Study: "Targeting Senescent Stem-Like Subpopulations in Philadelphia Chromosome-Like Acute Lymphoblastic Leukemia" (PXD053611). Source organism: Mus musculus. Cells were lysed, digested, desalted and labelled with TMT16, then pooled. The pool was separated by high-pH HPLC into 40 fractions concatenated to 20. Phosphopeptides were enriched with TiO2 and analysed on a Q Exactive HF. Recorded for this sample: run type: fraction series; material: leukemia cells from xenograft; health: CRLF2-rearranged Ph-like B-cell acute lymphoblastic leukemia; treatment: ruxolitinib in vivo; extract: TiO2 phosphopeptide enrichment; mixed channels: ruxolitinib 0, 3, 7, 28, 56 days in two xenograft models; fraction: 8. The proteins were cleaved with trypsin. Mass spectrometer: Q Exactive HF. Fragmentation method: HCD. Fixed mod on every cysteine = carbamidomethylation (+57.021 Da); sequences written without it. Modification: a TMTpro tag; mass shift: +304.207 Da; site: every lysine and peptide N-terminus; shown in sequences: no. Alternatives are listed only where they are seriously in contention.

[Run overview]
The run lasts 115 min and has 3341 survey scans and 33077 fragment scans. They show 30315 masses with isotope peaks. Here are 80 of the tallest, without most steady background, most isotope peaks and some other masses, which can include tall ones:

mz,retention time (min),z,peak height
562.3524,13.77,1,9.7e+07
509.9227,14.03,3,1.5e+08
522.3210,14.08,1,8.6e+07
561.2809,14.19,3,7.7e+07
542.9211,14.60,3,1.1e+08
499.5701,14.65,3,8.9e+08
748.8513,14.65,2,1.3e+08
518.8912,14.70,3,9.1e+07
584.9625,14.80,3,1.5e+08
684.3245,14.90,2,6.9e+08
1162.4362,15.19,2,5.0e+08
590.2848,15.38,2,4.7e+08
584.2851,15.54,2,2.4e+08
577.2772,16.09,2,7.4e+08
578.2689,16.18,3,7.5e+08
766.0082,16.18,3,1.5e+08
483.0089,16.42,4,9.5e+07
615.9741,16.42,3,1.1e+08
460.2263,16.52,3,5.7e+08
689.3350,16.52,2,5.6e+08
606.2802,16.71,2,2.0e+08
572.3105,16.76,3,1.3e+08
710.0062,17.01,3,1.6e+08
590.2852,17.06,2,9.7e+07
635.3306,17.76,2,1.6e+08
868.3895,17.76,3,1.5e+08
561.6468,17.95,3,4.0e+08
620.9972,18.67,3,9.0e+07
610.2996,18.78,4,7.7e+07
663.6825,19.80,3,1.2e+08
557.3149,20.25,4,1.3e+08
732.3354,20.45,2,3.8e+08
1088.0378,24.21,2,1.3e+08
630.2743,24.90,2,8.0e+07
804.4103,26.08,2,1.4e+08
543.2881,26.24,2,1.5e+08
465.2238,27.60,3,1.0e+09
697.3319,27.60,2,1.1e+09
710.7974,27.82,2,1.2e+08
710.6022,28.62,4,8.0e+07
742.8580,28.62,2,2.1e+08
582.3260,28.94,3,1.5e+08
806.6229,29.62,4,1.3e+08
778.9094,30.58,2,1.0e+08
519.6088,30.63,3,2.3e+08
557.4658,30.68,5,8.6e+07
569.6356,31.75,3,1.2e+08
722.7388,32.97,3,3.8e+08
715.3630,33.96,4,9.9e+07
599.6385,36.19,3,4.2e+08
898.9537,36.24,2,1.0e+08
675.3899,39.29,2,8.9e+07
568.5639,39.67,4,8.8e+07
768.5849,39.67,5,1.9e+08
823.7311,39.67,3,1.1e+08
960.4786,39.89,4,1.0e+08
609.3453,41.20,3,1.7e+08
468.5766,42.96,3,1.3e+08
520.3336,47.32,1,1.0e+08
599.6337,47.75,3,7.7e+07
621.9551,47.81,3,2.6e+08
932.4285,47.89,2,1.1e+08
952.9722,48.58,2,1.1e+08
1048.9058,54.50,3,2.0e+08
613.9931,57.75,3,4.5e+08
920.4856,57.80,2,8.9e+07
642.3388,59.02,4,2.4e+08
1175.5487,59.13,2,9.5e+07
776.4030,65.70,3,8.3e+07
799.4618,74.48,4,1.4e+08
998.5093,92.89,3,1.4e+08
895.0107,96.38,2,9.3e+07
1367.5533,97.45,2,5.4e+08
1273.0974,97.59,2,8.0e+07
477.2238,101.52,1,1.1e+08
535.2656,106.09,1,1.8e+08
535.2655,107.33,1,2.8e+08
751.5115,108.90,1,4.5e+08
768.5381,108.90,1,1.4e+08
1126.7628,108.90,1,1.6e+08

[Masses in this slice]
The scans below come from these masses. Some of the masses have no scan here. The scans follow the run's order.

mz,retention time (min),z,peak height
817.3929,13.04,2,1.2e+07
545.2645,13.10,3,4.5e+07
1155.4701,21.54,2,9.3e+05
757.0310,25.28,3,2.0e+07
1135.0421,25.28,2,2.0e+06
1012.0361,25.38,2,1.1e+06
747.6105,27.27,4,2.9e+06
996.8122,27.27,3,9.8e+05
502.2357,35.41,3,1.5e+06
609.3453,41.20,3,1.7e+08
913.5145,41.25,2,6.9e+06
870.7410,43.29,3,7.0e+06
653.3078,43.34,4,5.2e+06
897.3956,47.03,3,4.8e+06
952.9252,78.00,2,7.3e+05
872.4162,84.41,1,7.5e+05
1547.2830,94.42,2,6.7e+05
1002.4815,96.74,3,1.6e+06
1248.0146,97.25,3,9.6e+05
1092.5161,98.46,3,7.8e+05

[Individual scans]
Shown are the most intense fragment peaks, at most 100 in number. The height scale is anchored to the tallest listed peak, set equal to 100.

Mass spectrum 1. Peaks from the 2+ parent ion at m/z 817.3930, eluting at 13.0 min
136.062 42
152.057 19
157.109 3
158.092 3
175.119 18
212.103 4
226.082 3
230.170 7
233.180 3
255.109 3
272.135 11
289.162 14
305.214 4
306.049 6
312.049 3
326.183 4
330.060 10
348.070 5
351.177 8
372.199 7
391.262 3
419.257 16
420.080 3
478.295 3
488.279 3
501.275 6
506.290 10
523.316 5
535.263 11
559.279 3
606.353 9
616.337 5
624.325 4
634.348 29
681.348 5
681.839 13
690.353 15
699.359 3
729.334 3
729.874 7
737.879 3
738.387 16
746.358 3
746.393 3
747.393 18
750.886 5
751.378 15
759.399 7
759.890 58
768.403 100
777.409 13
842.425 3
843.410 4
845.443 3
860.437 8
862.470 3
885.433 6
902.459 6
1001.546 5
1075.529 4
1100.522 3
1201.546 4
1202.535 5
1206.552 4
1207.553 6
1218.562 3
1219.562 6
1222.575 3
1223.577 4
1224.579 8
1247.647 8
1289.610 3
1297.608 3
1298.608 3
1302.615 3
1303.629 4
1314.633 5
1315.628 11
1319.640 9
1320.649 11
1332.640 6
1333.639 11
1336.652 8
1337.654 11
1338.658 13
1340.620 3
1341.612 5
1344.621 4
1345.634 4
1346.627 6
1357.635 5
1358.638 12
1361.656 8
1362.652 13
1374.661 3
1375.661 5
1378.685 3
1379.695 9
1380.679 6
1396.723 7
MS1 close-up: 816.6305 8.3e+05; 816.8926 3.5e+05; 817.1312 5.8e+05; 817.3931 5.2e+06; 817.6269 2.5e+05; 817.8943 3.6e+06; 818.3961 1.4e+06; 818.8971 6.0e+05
Shortlist:
#1 NSQPNRYT(ph)NR (almost certain)
Assigned peaks: 175.119 is y1, 289.162 is y2, 419.257 is b1, 506.290 is b2, 634.348 is b3, 845.443 is b5, 1001.546 is b6, 501.275 is b6²⁺, 1345.634 is b8, 157.109 is y1-H2O, 158.092 is y1-NH3, 272.135 is y2-NH3, 372.199 is y3-H3PO4, 535.263 is y4-H3PO4, 902.459 is y7-H3PO4, 559.279 is y9-H3PO4²⁺, 488.279 is b2-H2O, 616.337 is b3-H2O, 1247.647 is b8-H3PO4, 624.325 is b8-H3PO4²⁺, 681.348 is b9-H3PO4²⁺, 391.262 is a1, 478.295 is a2, 606.353 is a3, 768.403 is p-H3PO4²⁺, 305.214 is tag ion, 1346.627 is b8 M+1

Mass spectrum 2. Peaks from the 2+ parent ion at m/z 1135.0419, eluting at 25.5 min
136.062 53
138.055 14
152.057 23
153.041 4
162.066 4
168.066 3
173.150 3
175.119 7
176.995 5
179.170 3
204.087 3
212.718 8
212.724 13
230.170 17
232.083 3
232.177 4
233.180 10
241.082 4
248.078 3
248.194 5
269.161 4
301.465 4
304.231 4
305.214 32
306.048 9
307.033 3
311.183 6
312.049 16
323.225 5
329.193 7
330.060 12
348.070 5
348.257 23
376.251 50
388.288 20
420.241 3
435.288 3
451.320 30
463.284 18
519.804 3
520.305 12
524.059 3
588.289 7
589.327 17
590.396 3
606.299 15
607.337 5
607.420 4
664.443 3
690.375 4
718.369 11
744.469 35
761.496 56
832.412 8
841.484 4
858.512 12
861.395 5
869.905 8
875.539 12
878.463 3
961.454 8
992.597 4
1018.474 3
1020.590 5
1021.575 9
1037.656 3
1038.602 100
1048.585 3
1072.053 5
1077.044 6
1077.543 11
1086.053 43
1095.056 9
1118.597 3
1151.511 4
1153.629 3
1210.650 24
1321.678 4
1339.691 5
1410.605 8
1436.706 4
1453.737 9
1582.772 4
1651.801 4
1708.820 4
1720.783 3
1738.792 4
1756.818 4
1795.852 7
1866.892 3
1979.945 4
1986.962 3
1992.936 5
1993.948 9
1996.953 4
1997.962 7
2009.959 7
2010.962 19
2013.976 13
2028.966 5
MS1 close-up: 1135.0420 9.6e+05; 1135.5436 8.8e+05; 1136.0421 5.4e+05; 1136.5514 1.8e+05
Shortlist:
#1 ASGS(ph)ENEGDYNPGRK (almost certain)
Assigned peaks: 451.320 is y1, 607.420 is y2, 664.443 is y3, 761.496 is y4, 875.539 is y5, 1038.602 is y6, 1153.629 is y7, 1210.650 is y8, 1339.691 is y9, 1453.737 is y10, 1582.772 is y11, 376.251 is b1, 463.284 is b2, 520.305 is b3, 590.396 is y2-NH3, 744.469 is y4-NH3, 858.512 is y5-NH3, 1021.575 is y6-NH3, 1321.678 is y9-H2O, 1436.706 is y10-NH3, 1651.801 is y12-H3PO4, 1708.820 is y13-H3PO4, 1795.852 is y14-H3PO4, 589.327 is b4-H3PO4, 718.369 is b5-H3PO4, 832.412 is b6-H3PO4, 961.454 is b7-H3PO4, 1018.474 is b8-H3PO4, 1410.605 is b11-H3PO4, 1720.783 is b14-H3PO4, 348.257 is a1, 435.288 is a2, 1086.053 is p-H3PO4²⁺, 311.183 is internal-PGR, 305.214 is tag ion

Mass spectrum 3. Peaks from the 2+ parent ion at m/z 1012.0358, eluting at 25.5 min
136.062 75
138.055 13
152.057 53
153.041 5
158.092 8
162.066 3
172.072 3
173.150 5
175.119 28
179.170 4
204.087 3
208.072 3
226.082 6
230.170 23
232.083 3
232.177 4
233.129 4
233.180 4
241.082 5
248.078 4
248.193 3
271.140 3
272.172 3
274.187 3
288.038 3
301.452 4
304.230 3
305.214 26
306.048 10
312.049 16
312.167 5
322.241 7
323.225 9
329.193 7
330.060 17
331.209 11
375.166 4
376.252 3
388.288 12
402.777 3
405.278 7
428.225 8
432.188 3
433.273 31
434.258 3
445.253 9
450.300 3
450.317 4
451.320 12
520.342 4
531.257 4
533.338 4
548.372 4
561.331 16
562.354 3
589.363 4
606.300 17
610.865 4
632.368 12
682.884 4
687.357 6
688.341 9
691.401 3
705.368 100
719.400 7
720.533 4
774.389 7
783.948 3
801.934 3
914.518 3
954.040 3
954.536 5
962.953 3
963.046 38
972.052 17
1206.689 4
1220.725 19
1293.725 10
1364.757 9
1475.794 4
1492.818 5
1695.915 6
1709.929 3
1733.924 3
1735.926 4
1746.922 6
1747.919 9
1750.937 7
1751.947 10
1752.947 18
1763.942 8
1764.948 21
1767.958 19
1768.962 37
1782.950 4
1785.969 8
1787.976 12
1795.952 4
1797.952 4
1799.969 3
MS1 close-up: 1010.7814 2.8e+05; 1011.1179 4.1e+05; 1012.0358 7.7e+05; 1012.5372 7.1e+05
Shortlist:
#1 QQASKS(ph)PYNGVR (almost certain)
Assigned peaks: 175.119 is y1, 274.187 is y2, 331.209 is y3, 445.253 is y4, 705.368 is y6, 433.273 is b1, 561.331 is b2, 632.368 is b3, 719.400 is b4, 158.092 is y1-NH3, 428.225 is y4-NH3, 688.341 is y6-NH3, 774.389 is y7-H3PO4, 1206.689 is y8-H3PO4, 1293.725 is y9-H3PO4, 1364.757 is y10-H3PO4, 682.884 is y10-H3PO4²⁺, 1492.818 is y11-H3PO4, 1220.725 is b6-H3PO4, 610.865 is b6-H3PO4²⁺, 405.278 is a1, 533.338 is a2, 691.401 is a4, 963.046 is p-H3PO4²⁺, 271.140 is internal-NGV, 375.166 is internal-PYN, 432.188 is internal-PYNG, 531.257 is internal-PYNGV, 305.214 is tag ion

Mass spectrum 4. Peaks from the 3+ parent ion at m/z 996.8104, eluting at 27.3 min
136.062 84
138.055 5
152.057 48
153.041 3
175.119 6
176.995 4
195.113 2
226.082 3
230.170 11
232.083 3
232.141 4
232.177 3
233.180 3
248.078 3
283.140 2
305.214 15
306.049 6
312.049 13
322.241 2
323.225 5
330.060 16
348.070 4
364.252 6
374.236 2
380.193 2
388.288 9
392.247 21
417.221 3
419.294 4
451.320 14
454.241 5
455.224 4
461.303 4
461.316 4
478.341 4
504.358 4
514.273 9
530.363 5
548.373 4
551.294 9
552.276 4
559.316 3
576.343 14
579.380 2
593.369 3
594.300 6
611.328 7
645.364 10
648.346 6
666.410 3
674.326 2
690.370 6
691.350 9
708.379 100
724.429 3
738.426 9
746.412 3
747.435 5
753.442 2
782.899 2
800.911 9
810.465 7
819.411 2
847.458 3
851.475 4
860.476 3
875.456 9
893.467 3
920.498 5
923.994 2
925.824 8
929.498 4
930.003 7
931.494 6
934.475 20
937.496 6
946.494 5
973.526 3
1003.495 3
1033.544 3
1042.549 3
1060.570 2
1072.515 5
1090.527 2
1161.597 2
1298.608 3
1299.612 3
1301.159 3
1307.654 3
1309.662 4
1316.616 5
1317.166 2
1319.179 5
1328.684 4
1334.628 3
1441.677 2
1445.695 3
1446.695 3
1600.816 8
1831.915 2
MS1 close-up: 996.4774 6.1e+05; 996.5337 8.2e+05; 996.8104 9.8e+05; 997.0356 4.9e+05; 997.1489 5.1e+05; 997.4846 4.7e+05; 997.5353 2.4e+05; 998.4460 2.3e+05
Shortlist:
#1 RDS(ph)TEAPKPESS(ph)PEPPPGQGR at M+1 (more likely than not)
#2 RDST(ph)EAPKPESS(ph)PEPPPGQGR at M+1 (less likely)
#3 RDS(ph)TEAPKPES(ph)SPEPPPGQGR at M+1 (less likely)
Localization is not certain.
Assigned peaks (best match): 175.119 is y1, 232.141 is y2, 417.221 is y4, 514.273 is y5, 611.328 is y6, 708.379 is y7, 934.475 is y9, 1072.515 is y17²⁺, 461.316 is b1, 576.343 is b2, 594.300 is y6-NH3, 691.350 is y7-NH3, 819.411 is y8-H2O, 1003.495 is y10-H3PO4, 1090.527 is y11-H3PO4, 1316.616 is y13-H3PO4, 559.316 is b2-NH3, 645.364 is b3-H3PO4, 746.412 is b4-H3PO4, 875.456 is b5-H3PO4, 946.494 is b6-H3PO4, 738.426 is b8-H3PO4²⁺, 851.475 is b10-H3PO4²⁺, 283.140 is internal-PGQ, 380.193 is internal-PPGQ, 305.214 is tag ion

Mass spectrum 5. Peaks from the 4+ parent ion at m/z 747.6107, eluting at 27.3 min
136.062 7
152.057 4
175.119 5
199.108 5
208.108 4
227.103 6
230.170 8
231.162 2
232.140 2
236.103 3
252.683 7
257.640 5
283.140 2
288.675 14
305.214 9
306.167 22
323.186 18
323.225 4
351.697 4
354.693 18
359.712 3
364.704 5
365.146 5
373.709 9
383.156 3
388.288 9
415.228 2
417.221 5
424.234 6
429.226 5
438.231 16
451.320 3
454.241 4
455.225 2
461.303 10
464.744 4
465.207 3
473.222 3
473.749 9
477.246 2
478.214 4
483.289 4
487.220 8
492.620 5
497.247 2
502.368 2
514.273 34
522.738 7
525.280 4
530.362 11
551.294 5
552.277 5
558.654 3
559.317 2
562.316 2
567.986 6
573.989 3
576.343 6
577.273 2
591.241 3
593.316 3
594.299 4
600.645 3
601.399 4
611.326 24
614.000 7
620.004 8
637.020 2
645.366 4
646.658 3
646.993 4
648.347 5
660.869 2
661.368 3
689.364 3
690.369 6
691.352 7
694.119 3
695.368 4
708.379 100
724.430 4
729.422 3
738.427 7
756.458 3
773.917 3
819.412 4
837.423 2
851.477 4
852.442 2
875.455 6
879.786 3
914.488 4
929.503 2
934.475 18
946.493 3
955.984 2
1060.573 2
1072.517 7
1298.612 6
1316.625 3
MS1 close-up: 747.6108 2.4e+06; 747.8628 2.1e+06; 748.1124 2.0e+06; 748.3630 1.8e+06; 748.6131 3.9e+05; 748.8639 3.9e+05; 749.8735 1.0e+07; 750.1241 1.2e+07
Shortlist:
#1 RDS(ph)TEAPKPESS(ph)PEPPPGQGR (more likely than not)
#2 RDS(ph)TEAPKPES(ph)SPEPPPGQGR (less likely)
Localization is not certain.
Assigned peaks (best match): 175.119 is y1, 232.140 is y2, 417.221 is y4, 514.273 is y5, 257.640 is y5²⁺, 611.326 is y6, 306.167 is y6²⁺, 708.379 is y7, 354.693 is y7²⁺, 837.423 is y8, 934.475 is y9, 1072.517 is y17²⁺, 231.162 is b1²⁺, 576.343 is b2, 288.675 is b2²⁺, 487.220 is b5²⁺, 522.738 is b6²⁺, 525.280 is b8³⁺, 600.645 is b10³⁺, 497.247 is y5-NH3, 594.299 is y6-NH3, 691.352 is y7-NH3, 819.412 is y8-H2O, 1316.625 is y13-H3PO4, 559.317 is b2-NH3, 645.366 is b3-H3PO4, 323.186 is b3-H3PO4²⁺, 373.709 is b4-H3PO4²⁺, 875.455 is b5-H3PO4, 438.231 is b5-H3PO4²⁺, 478.214 is b5-H2O²⁺, 946.493 is b6-H3PO4, 473.749 is b6-H3PO4²⁺, 738.427 is b8-H3PO4²⁺, 851.477 is b10-H3PO4²⁺, 199.108 is internal-PE-CO, 227.103 is internal-PE, 283.140 is internal-PGQ, 477.246 is internal-PPPGQ, 502.368 is internal-PK-CO, 530.362 is internal-PK, 601.399 is internal-APK, 756.458 is internal-PKPE, 305.214 is tag ion

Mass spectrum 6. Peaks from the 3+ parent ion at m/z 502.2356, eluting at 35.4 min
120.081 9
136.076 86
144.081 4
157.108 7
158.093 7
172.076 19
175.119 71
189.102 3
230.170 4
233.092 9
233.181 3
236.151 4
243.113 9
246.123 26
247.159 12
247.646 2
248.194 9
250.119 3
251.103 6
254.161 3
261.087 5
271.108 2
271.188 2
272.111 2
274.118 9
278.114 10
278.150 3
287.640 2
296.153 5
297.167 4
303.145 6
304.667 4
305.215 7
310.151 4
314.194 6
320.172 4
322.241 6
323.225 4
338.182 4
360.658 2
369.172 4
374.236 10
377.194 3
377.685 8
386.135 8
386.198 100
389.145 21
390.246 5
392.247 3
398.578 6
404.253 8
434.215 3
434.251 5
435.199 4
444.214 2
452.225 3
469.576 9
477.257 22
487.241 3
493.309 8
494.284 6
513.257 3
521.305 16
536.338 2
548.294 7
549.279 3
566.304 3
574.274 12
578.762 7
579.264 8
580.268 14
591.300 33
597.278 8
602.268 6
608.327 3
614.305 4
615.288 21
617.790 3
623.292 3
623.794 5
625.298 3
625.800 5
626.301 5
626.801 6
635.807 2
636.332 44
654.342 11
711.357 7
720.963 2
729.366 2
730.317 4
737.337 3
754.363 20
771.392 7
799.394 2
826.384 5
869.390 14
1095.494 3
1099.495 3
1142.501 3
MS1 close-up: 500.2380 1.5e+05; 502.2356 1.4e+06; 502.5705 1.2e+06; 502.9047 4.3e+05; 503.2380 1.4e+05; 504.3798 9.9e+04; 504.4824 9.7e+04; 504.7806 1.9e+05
Shortlist:
#1 S(ph)FDYNYRR (almost certain)
Assigned peaks: 175.119 is y1, 494.284 is y3, 247.646 is y3²⁺, 608.327 is y4, 304.667 is y4²⁺, 771.392 is y5, 386.198 is y5²⁺, 157.108 is y1-H2O, 158.093 is y1-NH3, 314.194 is y2-NH3, 477.257 is y3-NH3, 591.300 is y4-NH3, 296.153 is y4-NH3²⁺, 754.363 is y5-NH3, 377.685 is y5-NH3²⁺, 869.390 is y6-NH3, 435.199 is y6-NH3²⁺, 521.305 is b2-H3PO4, 636.332 is b3-H3PO4, 799.394 is b4-H3PO4, 444.214 is a1, 469.576 is p-H3PO4³⁺, 250.119 is internal-YN-CO, 278.114 is internal-YN, 320.172 is internal-YR, 434.215 is internal-NYR, 597.278 is internal-YNYR, 120.081 is immonium F, 136.076 is immonium Y, 305.215 is tag ion

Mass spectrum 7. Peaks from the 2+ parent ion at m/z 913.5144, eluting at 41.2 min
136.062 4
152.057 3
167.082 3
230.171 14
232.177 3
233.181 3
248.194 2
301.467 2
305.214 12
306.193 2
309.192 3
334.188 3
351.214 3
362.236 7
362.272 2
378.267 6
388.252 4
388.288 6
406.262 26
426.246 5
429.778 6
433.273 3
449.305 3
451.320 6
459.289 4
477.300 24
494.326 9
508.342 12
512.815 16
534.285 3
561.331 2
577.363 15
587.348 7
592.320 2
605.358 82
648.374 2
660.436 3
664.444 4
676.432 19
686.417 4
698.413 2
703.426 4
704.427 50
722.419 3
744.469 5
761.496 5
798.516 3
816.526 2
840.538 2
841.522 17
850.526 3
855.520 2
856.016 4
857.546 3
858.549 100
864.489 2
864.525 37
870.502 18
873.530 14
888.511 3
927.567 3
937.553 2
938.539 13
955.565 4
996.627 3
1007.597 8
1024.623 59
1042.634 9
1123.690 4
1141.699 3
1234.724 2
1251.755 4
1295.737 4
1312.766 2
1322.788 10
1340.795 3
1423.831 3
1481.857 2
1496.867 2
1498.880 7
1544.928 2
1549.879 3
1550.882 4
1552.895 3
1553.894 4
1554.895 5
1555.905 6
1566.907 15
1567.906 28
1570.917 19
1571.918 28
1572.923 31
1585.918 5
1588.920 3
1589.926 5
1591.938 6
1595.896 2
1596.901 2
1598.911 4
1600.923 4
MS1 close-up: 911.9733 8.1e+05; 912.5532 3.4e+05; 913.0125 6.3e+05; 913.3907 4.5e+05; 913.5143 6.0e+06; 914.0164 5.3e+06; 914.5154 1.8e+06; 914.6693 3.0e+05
Shortlist:
#1 TAQVPS(ph)PPRGK (almost certain)
Assigned peaks: 451.320 is y1, 508.342 is y2, 664.444 is y3, 761.496 is y4, 858.549 is y5, 429.778 is y5²⁺, 406.262 is b1, 477.300 is b2, 605.358 is b3, 704.427 is b4, 744.469 is y4-NH3, 841.522 is y5-NH3, 927.567 is y6-H3PO4, 1024.623 is y7-H3PO4, 512.815 is y7-H3PO4²⁺, 1123.690 is y8-H3PO4, 1251.755 is y9-H3PO4, 1322.788 is y10-H3PO4, 459.289 is b2-H2O, 587.348 is b3-H2O, 686.417 is b4-H2O, 870.502 is b6-H3PO4, 378.267 is a1, 449.305 is a2, 577.363 is a3, 676.432 is a4, 864.525 is p-H3PO4²⁺, 351.214 is internal-PPR, 305.214 is tag ion

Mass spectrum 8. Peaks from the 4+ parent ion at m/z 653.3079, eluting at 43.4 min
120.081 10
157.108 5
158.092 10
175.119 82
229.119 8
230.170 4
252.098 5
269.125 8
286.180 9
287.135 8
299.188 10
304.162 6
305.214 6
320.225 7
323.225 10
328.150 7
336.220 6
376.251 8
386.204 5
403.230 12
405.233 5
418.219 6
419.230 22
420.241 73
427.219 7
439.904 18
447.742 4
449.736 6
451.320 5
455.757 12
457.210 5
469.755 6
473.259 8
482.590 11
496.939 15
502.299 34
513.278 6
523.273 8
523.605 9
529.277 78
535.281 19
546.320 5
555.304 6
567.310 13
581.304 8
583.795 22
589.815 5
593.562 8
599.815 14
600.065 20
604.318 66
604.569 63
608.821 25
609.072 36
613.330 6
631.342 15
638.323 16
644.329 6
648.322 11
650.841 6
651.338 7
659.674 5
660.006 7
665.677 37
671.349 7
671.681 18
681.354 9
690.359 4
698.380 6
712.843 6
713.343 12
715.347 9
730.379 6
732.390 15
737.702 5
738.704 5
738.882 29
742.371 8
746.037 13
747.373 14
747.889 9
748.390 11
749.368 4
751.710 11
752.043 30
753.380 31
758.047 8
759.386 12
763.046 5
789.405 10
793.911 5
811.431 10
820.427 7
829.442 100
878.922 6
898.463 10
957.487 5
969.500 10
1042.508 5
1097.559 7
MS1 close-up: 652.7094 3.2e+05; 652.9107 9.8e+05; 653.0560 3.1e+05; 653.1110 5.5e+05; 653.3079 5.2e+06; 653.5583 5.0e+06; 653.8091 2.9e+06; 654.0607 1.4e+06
Shortlist:
#1 DFNRT(ph)PGSRQAS(ph)PTEVVER (about even)
#2 DFNRTPGS(ph)RQAS(ph)PTEVVER (about even)
Localization is not certain.
Assigned peaks (best match): 175.119 is y1, 304.162 is y2, 403.230 is y3, 502.299 is y4, 631.342 is y5, 732.390 is y6, 829.442 is y7, 420.241 is b1, 567.310 is b2, 681.354 is b3, 419.230 is b4²⁺, 157.108 is y1-H2O, 158.092 is y1-NH3, 287.135 is y2-NH3, 386.204 is y3-NH3, 613.330 is y5-H2O, 811.431 is y7-H2O, 898.463 is y8-H3PO4, 449.736 is y8-H3PO4²⁺, 969.500 is y9-H3PO4, 1097.559 is y10-H3PO4, 747.889 is y14-H3PO4²⁺, 820.427 is b4-NH3, 581.304 is b8-H3PO4²⁺, 328.150 is internal-PTE, 418.219 is internal-FNR, 427.219 is internal-PTEV, 120.081 is immonium F, 305.214 is tag ion, 748.390 is y14-H3PO4²⁺ M+1

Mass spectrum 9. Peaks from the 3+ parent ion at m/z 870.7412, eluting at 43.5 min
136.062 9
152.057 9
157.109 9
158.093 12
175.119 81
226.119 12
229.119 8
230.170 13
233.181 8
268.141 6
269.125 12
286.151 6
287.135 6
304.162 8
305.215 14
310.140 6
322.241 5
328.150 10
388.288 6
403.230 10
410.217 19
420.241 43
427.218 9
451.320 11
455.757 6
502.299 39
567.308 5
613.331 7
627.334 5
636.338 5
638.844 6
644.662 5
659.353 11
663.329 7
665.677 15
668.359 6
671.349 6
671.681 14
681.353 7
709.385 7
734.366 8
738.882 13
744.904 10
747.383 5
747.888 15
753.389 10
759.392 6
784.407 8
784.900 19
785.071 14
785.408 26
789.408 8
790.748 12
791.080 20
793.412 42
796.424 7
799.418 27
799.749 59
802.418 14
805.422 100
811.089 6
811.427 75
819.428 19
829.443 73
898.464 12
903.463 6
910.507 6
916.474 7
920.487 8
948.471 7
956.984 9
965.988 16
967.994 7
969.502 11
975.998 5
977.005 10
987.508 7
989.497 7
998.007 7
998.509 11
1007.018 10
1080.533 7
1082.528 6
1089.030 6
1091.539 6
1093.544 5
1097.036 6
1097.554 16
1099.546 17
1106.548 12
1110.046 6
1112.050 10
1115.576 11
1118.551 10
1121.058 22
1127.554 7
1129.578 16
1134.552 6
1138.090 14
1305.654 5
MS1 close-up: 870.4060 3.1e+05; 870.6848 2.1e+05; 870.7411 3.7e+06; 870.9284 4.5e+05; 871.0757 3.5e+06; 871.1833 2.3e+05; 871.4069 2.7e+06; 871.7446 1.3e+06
Shortlist:
#1 DFNRT(ph)PGSRQAS(ph)PTEVVER (more likely than not)
#2 DFNRT(ph)PGS(ph)RQASPTEVVER (less likely)
#3 DFNRT(ph)PGSRQASPT(ph)EVVER (less likely)
Localization is not certain.
Assigned peaks (best match): 175.119 is y1, 304.162 is y2, 403.230 is y3, 502.299 is y4, 829.443 is y7, 420.241 is b1, 567.308 is b2, 681.353 is b3, 157.109 is y1-H2O, 158.093 is y1-NH3, 286.151 is y2-H2O, 287.135 is y2-NH3, 613.331 is y5-H2O, 811.427 is y7-H2O, 898.464 is y8-H3PO4, 969.502 is y9-H3PO4, 1097.554 is y10-H3PO4, 627.334 is y11-H3PO4²⁺, 747.888 is y14-H3PO4²⁺, 920.487 is b5-H3PO4, 659.353 is b9-H3PO4²⁺, 310.140 is internal-PTE-H2O, 328.150 is internal-PTE, 427.218 is internal-PTEV, 305.215 is tag ion

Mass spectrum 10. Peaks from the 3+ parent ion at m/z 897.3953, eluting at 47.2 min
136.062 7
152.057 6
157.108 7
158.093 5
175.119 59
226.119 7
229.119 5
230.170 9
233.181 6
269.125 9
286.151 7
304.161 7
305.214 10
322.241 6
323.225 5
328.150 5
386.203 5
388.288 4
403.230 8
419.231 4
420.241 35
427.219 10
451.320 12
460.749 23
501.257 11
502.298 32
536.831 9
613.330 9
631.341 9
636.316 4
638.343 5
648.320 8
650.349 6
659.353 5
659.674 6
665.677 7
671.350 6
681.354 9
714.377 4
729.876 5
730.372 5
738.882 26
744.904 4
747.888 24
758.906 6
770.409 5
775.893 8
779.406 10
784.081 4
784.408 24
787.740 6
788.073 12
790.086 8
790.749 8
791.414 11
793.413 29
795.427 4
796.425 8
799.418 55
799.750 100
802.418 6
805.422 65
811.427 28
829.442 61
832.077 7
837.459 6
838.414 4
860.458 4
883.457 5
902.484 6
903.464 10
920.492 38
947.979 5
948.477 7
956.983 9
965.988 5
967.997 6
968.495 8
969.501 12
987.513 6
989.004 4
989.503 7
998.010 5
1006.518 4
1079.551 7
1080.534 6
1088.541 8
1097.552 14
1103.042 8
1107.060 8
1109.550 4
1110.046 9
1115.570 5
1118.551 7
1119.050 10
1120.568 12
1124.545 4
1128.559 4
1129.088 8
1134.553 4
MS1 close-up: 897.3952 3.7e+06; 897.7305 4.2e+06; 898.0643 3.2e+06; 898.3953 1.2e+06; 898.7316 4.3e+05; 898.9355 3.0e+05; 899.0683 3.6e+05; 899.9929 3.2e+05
Shortlist: unknown

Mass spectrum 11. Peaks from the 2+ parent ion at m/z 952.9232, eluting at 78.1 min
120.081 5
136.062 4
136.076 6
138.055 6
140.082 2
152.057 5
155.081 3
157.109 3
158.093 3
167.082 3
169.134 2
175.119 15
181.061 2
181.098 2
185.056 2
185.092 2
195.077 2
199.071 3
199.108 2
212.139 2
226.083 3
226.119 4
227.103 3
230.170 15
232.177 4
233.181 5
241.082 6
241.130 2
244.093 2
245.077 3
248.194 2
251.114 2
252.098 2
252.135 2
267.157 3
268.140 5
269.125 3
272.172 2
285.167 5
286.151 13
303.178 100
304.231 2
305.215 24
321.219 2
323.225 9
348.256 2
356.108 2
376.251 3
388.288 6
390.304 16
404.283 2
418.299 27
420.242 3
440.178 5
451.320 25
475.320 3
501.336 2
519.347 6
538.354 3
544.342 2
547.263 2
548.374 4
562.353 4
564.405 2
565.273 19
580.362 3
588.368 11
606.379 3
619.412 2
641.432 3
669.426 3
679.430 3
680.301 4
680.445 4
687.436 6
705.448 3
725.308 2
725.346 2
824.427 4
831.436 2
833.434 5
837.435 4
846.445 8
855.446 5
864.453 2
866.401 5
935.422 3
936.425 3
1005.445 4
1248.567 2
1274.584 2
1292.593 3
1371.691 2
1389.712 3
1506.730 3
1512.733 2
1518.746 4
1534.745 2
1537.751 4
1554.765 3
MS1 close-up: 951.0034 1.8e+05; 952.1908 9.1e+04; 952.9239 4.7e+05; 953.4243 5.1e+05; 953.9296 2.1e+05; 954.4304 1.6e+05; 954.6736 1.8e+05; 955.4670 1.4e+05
Shortlist:
#1 LTSVS(ph)S(ph)SVDFDQR (highly likely)
Assigned peaks: 175.119 is y1, 303.178 is y2, 565.273 is y4, 680.301 is y5, 866.401 is y7, 418.299 is b1, 519.347 is b2, 606.379 is b3, 705.448 is b4, 157.109 is y1-H2O, 158.093 is y1-NH3, 285.167 is y2-H2O, 286.151 is y2-NH3, 547.263 is y4-H2O, 935.422 is y8-H3PO4, 501.336 is b2-H2O, 588.368 is b3-H2O, 687.436 is b4-H2O, 390.304 is a1, 244.093 is internal-DQ, 120.081 is immonium F, 305.215 is tag ion, 936.425 is y8-H3PO4 M+1

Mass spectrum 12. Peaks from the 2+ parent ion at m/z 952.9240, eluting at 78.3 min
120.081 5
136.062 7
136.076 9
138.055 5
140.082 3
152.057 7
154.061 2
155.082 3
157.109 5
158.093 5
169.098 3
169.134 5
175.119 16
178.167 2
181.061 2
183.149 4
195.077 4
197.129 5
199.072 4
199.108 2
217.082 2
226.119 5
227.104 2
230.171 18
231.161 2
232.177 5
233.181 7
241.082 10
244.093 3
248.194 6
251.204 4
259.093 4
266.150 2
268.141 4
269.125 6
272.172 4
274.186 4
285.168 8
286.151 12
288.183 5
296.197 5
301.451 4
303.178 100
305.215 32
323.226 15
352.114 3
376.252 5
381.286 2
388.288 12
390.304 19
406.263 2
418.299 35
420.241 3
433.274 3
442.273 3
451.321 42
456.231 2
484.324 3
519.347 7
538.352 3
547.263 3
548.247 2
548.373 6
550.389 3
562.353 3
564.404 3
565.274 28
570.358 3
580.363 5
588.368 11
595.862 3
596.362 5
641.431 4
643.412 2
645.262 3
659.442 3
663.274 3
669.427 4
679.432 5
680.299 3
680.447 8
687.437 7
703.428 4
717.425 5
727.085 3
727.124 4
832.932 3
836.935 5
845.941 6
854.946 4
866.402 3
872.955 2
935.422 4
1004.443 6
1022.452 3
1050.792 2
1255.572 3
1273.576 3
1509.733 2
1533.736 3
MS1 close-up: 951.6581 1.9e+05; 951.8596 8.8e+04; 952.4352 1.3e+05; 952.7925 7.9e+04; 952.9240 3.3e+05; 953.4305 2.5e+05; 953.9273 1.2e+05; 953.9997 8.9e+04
Same precursor as scan 11 and at about the same time. A modification may sit on another residue here, which would move the fragments between the two sites. The peaks in common include scan 11's b1, b2, y1, y2, y4, y5 and y7.
Shortlist:
#1 LTS(ph)VSS(ph)SVDFDQR (more likely than not)
#2 LTS(ph)VS(ph)SSVDFDQR (less likely)
Localization is not certain.
Assigned peaks (best match): 175.119 is y1, 303.178 is y2, 565.274 is y4, 680.299 is y5, 866.402 is y7, 418.299 is b1, 519.347 is b2, 157.109 is y1-H2O, 158.093 is y1-NH3, 285.168 is y2-H2O, 286.151 is y2-NH3, 547.263 is y4-H2O, 548.247 is y4-NH3, 663.274 is y5-NH3, 935.422 is y8-H3PO4, 1022.452 is y9-H3PO4, 588.368 is b3-H3PO4, 687.437 is b4-H3PO4, 390.304 is a1, 120.081 is immonium F, 305.215 is tag ion

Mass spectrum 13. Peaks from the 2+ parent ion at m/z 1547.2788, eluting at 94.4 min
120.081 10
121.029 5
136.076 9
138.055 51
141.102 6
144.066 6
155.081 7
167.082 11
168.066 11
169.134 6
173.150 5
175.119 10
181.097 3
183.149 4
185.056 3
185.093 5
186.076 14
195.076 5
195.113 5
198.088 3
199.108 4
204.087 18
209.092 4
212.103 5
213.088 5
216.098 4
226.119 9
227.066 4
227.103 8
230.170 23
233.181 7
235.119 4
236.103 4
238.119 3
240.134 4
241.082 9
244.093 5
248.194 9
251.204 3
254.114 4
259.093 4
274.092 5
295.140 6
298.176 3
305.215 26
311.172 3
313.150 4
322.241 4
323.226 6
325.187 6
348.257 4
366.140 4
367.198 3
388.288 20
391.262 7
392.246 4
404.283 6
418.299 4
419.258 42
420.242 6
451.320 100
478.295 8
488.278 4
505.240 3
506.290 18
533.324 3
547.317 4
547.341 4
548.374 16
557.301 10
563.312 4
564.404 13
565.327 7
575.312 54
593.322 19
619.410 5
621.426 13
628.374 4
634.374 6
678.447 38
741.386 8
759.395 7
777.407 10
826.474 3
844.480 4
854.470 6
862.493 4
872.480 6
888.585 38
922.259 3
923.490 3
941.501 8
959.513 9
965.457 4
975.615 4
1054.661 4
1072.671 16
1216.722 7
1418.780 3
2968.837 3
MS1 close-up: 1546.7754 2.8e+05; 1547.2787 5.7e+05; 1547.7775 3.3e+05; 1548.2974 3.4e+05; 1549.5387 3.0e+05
Shortlist:
#1 NSSPSIS(ph)PNTSFASDGSPSPLGGIK at M+1 (highly likely)
#2 NSSPSISPNT(ph)SFASDGSPSPLGGIK at M+1 (less likely)
#3 NSSPSISPNTS(ph)FASDGSPSPLGGIK at M+1 (less likely)
Localization is not certain.
Assigned peaks (best match): 451.320 is y1, 564.404 is y2, 621.426 is y3, 678.447 is y4, 888.585 is y6, 975.615 is y7, 1072.671 is y8, 1216.722 is y10, 1418.780 is y12, 419.258 is b1, 506.290 is b2, 593.322 is b3, 777.407 is b5, 1054.661 is y8-H2O, 488.278 is b2-H2O, 575.312 is b3-H2O, 759.395 is b5-H2O, 872.480 is b6-H2O, 959.513 is b7-H3PO4, 391.262 is a1, 478.295 is a2, 565.327 is a3, 167.082 is internal-SP-H2O, 185.093 is internal-SP, 198.088 is internal-NT-H2O, 212.103 is internal-PN, 216.098 is internal-NT, 295.140 is internal-PNT-H2O, 298.176 is internal-PSI, 313.150 is internal-PNT, 325.187 is internal-PLGG, 120.081 is immonium F, 305.215 is tag ion

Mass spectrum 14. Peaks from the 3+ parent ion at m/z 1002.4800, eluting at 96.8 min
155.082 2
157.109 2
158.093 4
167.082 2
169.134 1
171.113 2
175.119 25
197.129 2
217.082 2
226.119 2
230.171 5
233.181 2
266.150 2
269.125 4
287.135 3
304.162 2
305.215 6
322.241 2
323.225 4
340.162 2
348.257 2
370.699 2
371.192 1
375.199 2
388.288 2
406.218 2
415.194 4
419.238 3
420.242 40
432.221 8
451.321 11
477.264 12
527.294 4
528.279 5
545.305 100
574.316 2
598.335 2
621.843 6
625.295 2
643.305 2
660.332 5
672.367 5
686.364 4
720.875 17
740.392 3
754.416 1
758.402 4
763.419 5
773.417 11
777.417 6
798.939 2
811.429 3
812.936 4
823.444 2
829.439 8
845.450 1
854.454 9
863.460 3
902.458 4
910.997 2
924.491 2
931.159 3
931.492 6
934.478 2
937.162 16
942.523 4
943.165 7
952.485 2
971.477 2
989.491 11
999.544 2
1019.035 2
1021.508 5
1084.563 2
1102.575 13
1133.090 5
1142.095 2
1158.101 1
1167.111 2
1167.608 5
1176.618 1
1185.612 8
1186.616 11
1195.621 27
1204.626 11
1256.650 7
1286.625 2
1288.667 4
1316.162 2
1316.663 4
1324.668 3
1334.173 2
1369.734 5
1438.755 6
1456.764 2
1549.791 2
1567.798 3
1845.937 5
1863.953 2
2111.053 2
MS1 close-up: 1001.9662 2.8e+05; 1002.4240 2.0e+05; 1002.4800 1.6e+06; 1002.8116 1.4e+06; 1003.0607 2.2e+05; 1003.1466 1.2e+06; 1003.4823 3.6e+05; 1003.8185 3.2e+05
Shortlist:
#1 DGPPSALGSRES(ph)LAT(ph)LSELDLGAER (highly likely)
#2 DGPPSALGSRES(ph)LATLS(ph)ELDLGAER (less likely)
Localization is not certain.
Assigned peaks (best match): 175.119 is y1, 304.162 is y2, 375.199 is y3, 432.221 is y4, 545.305 is y5, 660.332 is y6, 773.417 is y7, 902.458 is y8, 989.491 is y9, 1102.575 is y10, 420.242 is b1, 477.264 is b2, 574.316 is b3, 758.402 is b5, 829.439 is b6, 942.523 is b7, 999.544 is b8, 621.843 is b10²⁺, 686.364 is b11²⁺, 157.109 is y1-H2O, 158.093 is y1-NH3, 287.135 is y2-NH3, 415.194 is y4-NH3, 527.294 is y5-H2O, 528.279 is y5-NH3, 643.305 is y6-NH3, 971.477 is y9-H2O, 1084.563 is y10-H2O, 1185.612 is y11-H3PO4, 1256.650 is y12-H3PO4, 1369.734 is y13-H3PO4, 740.392 is b5-H2O, 811.429 is b6-H2O, 720.875 is b12-H3PO4²⁺, 777.417 is b13-H3PO4²⁺, 812.936 is b14-H3PO4²⁺, 155.082 is internal-GP, 171.113 is internal-LG, 217.082 is internal-SE, 371.192 is internal-LGAE, 305.215 is tag ion, 1186.616 is y11-H3PO4 M+1

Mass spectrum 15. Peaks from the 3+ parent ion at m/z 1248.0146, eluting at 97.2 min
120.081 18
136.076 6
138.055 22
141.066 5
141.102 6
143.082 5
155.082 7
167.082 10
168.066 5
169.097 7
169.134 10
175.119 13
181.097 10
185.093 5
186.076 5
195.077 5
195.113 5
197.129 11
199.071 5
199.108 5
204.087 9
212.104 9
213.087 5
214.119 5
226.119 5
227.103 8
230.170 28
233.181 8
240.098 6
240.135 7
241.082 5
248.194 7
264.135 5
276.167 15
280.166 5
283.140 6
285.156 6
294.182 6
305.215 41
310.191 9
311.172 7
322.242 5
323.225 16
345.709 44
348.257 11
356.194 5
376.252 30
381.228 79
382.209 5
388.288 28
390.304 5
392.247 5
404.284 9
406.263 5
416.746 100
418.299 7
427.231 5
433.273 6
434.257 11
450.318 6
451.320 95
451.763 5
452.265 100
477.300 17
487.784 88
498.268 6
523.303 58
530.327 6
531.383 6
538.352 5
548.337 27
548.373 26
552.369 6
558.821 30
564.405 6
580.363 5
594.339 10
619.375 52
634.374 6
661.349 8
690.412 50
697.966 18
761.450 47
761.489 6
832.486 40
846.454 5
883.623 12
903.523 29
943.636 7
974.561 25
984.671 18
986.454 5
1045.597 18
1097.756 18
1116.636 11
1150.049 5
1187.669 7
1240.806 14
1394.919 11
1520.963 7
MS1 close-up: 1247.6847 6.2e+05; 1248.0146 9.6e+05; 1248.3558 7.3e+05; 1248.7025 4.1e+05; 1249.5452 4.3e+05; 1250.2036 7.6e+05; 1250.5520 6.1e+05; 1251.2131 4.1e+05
Shortlist:
#1 ATAAAAAAAAAASVASASSSSTAGS(ph)PTVLTKK at M+1 (about even)
#2 ATAAAAAAAAAAS(ph)VASASSSSTAGSPTVLTKK at M+1 (less likely)
#3 ATAAAAAAAAAASVAS(ph)ASSSSTAGSPTVLTKK at M+1 (less likely)
#4 ATAAAAAAAAAASVASAS(ph)SSSTAGSPTVLTKK at M+1 (less likely)
Localization is not certain.
Assigned peaks (best match): 451.320 is y1, 883.623 is y2, 984.671 is y3, 1097.756 is y4, 1394.919 is y7, 697.966 is y7²⁺, 376.252 is b1, 477.300 is b2, 548.337 is b3, 619.375 is b4, 690.412 is b5, 761.450 is b6, 832.486 is b7, 903.523 is b8, 974.561 is b9, 1045.597 is b10, 1116.636 is b11, 1187.669 is b12, 1520.963 is y9-H3PO4, 530.327 is b3-H2O, 348.257 is a1, 214.119 is internal-AAA, 285.156 is internal-AAAA, 305.215 is tag ion

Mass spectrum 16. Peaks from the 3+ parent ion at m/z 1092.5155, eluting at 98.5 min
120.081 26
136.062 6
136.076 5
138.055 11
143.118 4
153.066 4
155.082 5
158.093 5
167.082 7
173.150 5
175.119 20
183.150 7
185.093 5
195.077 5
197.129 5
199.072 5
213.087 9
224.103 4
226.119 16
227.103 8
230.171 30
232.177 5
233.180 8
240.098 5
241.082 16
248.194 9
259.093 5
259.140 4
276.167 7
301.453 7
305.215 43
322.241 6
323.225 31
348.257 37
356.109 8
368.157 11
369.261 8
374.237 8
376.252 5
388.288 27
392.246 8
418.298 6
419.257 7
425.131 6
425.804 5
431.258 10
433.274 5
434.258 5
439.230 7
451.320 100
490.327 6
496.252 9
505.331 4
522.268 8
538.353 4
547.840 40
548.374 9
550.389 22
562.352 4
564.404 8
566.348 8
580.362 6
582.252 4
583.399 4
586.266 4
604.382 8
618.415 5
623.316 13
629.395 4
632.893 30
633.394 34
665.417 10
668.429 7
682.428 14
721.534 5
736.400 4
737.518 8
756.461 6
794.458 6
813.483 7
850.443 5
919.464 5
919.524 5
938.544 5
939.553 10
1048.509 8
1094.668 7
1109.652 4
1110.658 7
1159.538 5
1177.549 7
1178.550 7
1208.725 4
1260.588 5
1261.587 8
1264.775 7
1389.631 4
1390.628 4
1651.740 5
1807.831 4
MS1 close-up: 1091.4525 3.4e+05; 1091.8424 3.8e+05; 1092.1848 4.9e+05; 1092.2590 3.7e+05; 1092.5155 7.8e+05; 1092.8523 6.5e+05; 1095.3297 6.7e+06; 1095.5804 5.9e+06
Shortlist:
#1 KLEDLGVFN(deam)ET(ph)EES(ph)NLTM(ox)YTR at M+1 (about even)
#2 KLEDLGVFNET(ph)EES(ph)NLTM(ox)YTR at M+2 (less likely)
#3 KLEDLGVFNETEES(ph)NLT(ph)M(ox)YTR at M+2 (less likely)
#4 KLEDLGVFNET(ph)EESNLT(ph)M(ox)YTR at M+2 (less likely)
Assigned peaks (best match): 175.119 is y1, 276.167 is y2, 439.230 is y3, 586.266 is y4, 737.518 is b1, 369.261 is b1²⁺, 425.804 is b2²⁺, 490.327 is b3²⁺, 1094.668 is b4, 547.840 is b4²⁺, 604.382 is b5²⁺, 1264.775 is b6, 632.893 is b6²⁺, 682.428 is b7²⁺, 158.093 is y1-NH3, 259.140 is y2-NH3, 522.268 is y4-CH4SO, 623.316 is y5-CH4SO, 736.400 is y6-CH4SO, 850.443 is y7-CH4SO, 120.081 is immonium F, 136.076 is immonium Y, 305.215 is tag ion, 633.394 is b6²⁺ M+1

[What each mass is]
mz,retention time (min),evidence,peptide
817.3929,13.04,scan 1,NSQPNRYT(ph)NR
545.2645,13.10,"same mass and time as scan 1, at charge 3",NSQPNRYT(ph)NR
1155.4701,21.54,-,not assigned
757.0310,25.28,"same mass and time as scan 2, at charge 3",ASGS(ph)ENEGDYNPGRK
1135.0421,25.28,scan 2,ASGS(ph)ENEGDYNPGRK
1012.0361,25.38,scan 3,QQASKS(ph)PYNGVR
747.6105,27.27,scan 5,RDS(ph)TEAPKPESS(ph)PEPPPGQGR (site uncertain)
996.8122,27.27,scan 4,RDS(ph)TEAPKPESS(ph)PEPPPGQGR at M+1 (site uncertain)
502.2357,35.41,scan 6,S(ph)FDYNYRR
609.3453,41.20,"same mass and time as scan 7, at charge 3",TAQVPS(ph)PPRGK
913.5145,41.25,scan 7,TAQVPS(ph)PPRGK
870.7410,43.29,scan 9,DFNRT(ph)PGSRQAS(ph)PTEVVER (site uncertain)
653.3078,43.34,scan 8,DFNRT(ph)PGSRQAS(ph)PTEVVER (site uncertain)
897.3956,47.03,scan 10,not assigned
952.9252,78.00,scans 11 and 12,LTSVS(ph)S(ph)SVDFDQR
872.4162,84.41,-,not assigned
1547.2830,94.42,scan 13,NSSPSIS(ph)PNTSFASDGSPSPLGGIK at M+1 (site uncertain)
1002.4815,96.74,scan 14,DGPPSALGSRES(ph)LAT(ph)LSELDLGAER (site uncertain)
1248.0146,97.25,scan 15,ATAAAAAAAAAASVASASSSSTAGS(ph)PTVLTKK at M+1 (uncertain)
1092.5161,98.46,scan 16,KLEDLGVFN(deam)ET(ph)EES(ph)NLTM(ox)YTR at M+1 (modification uncertain)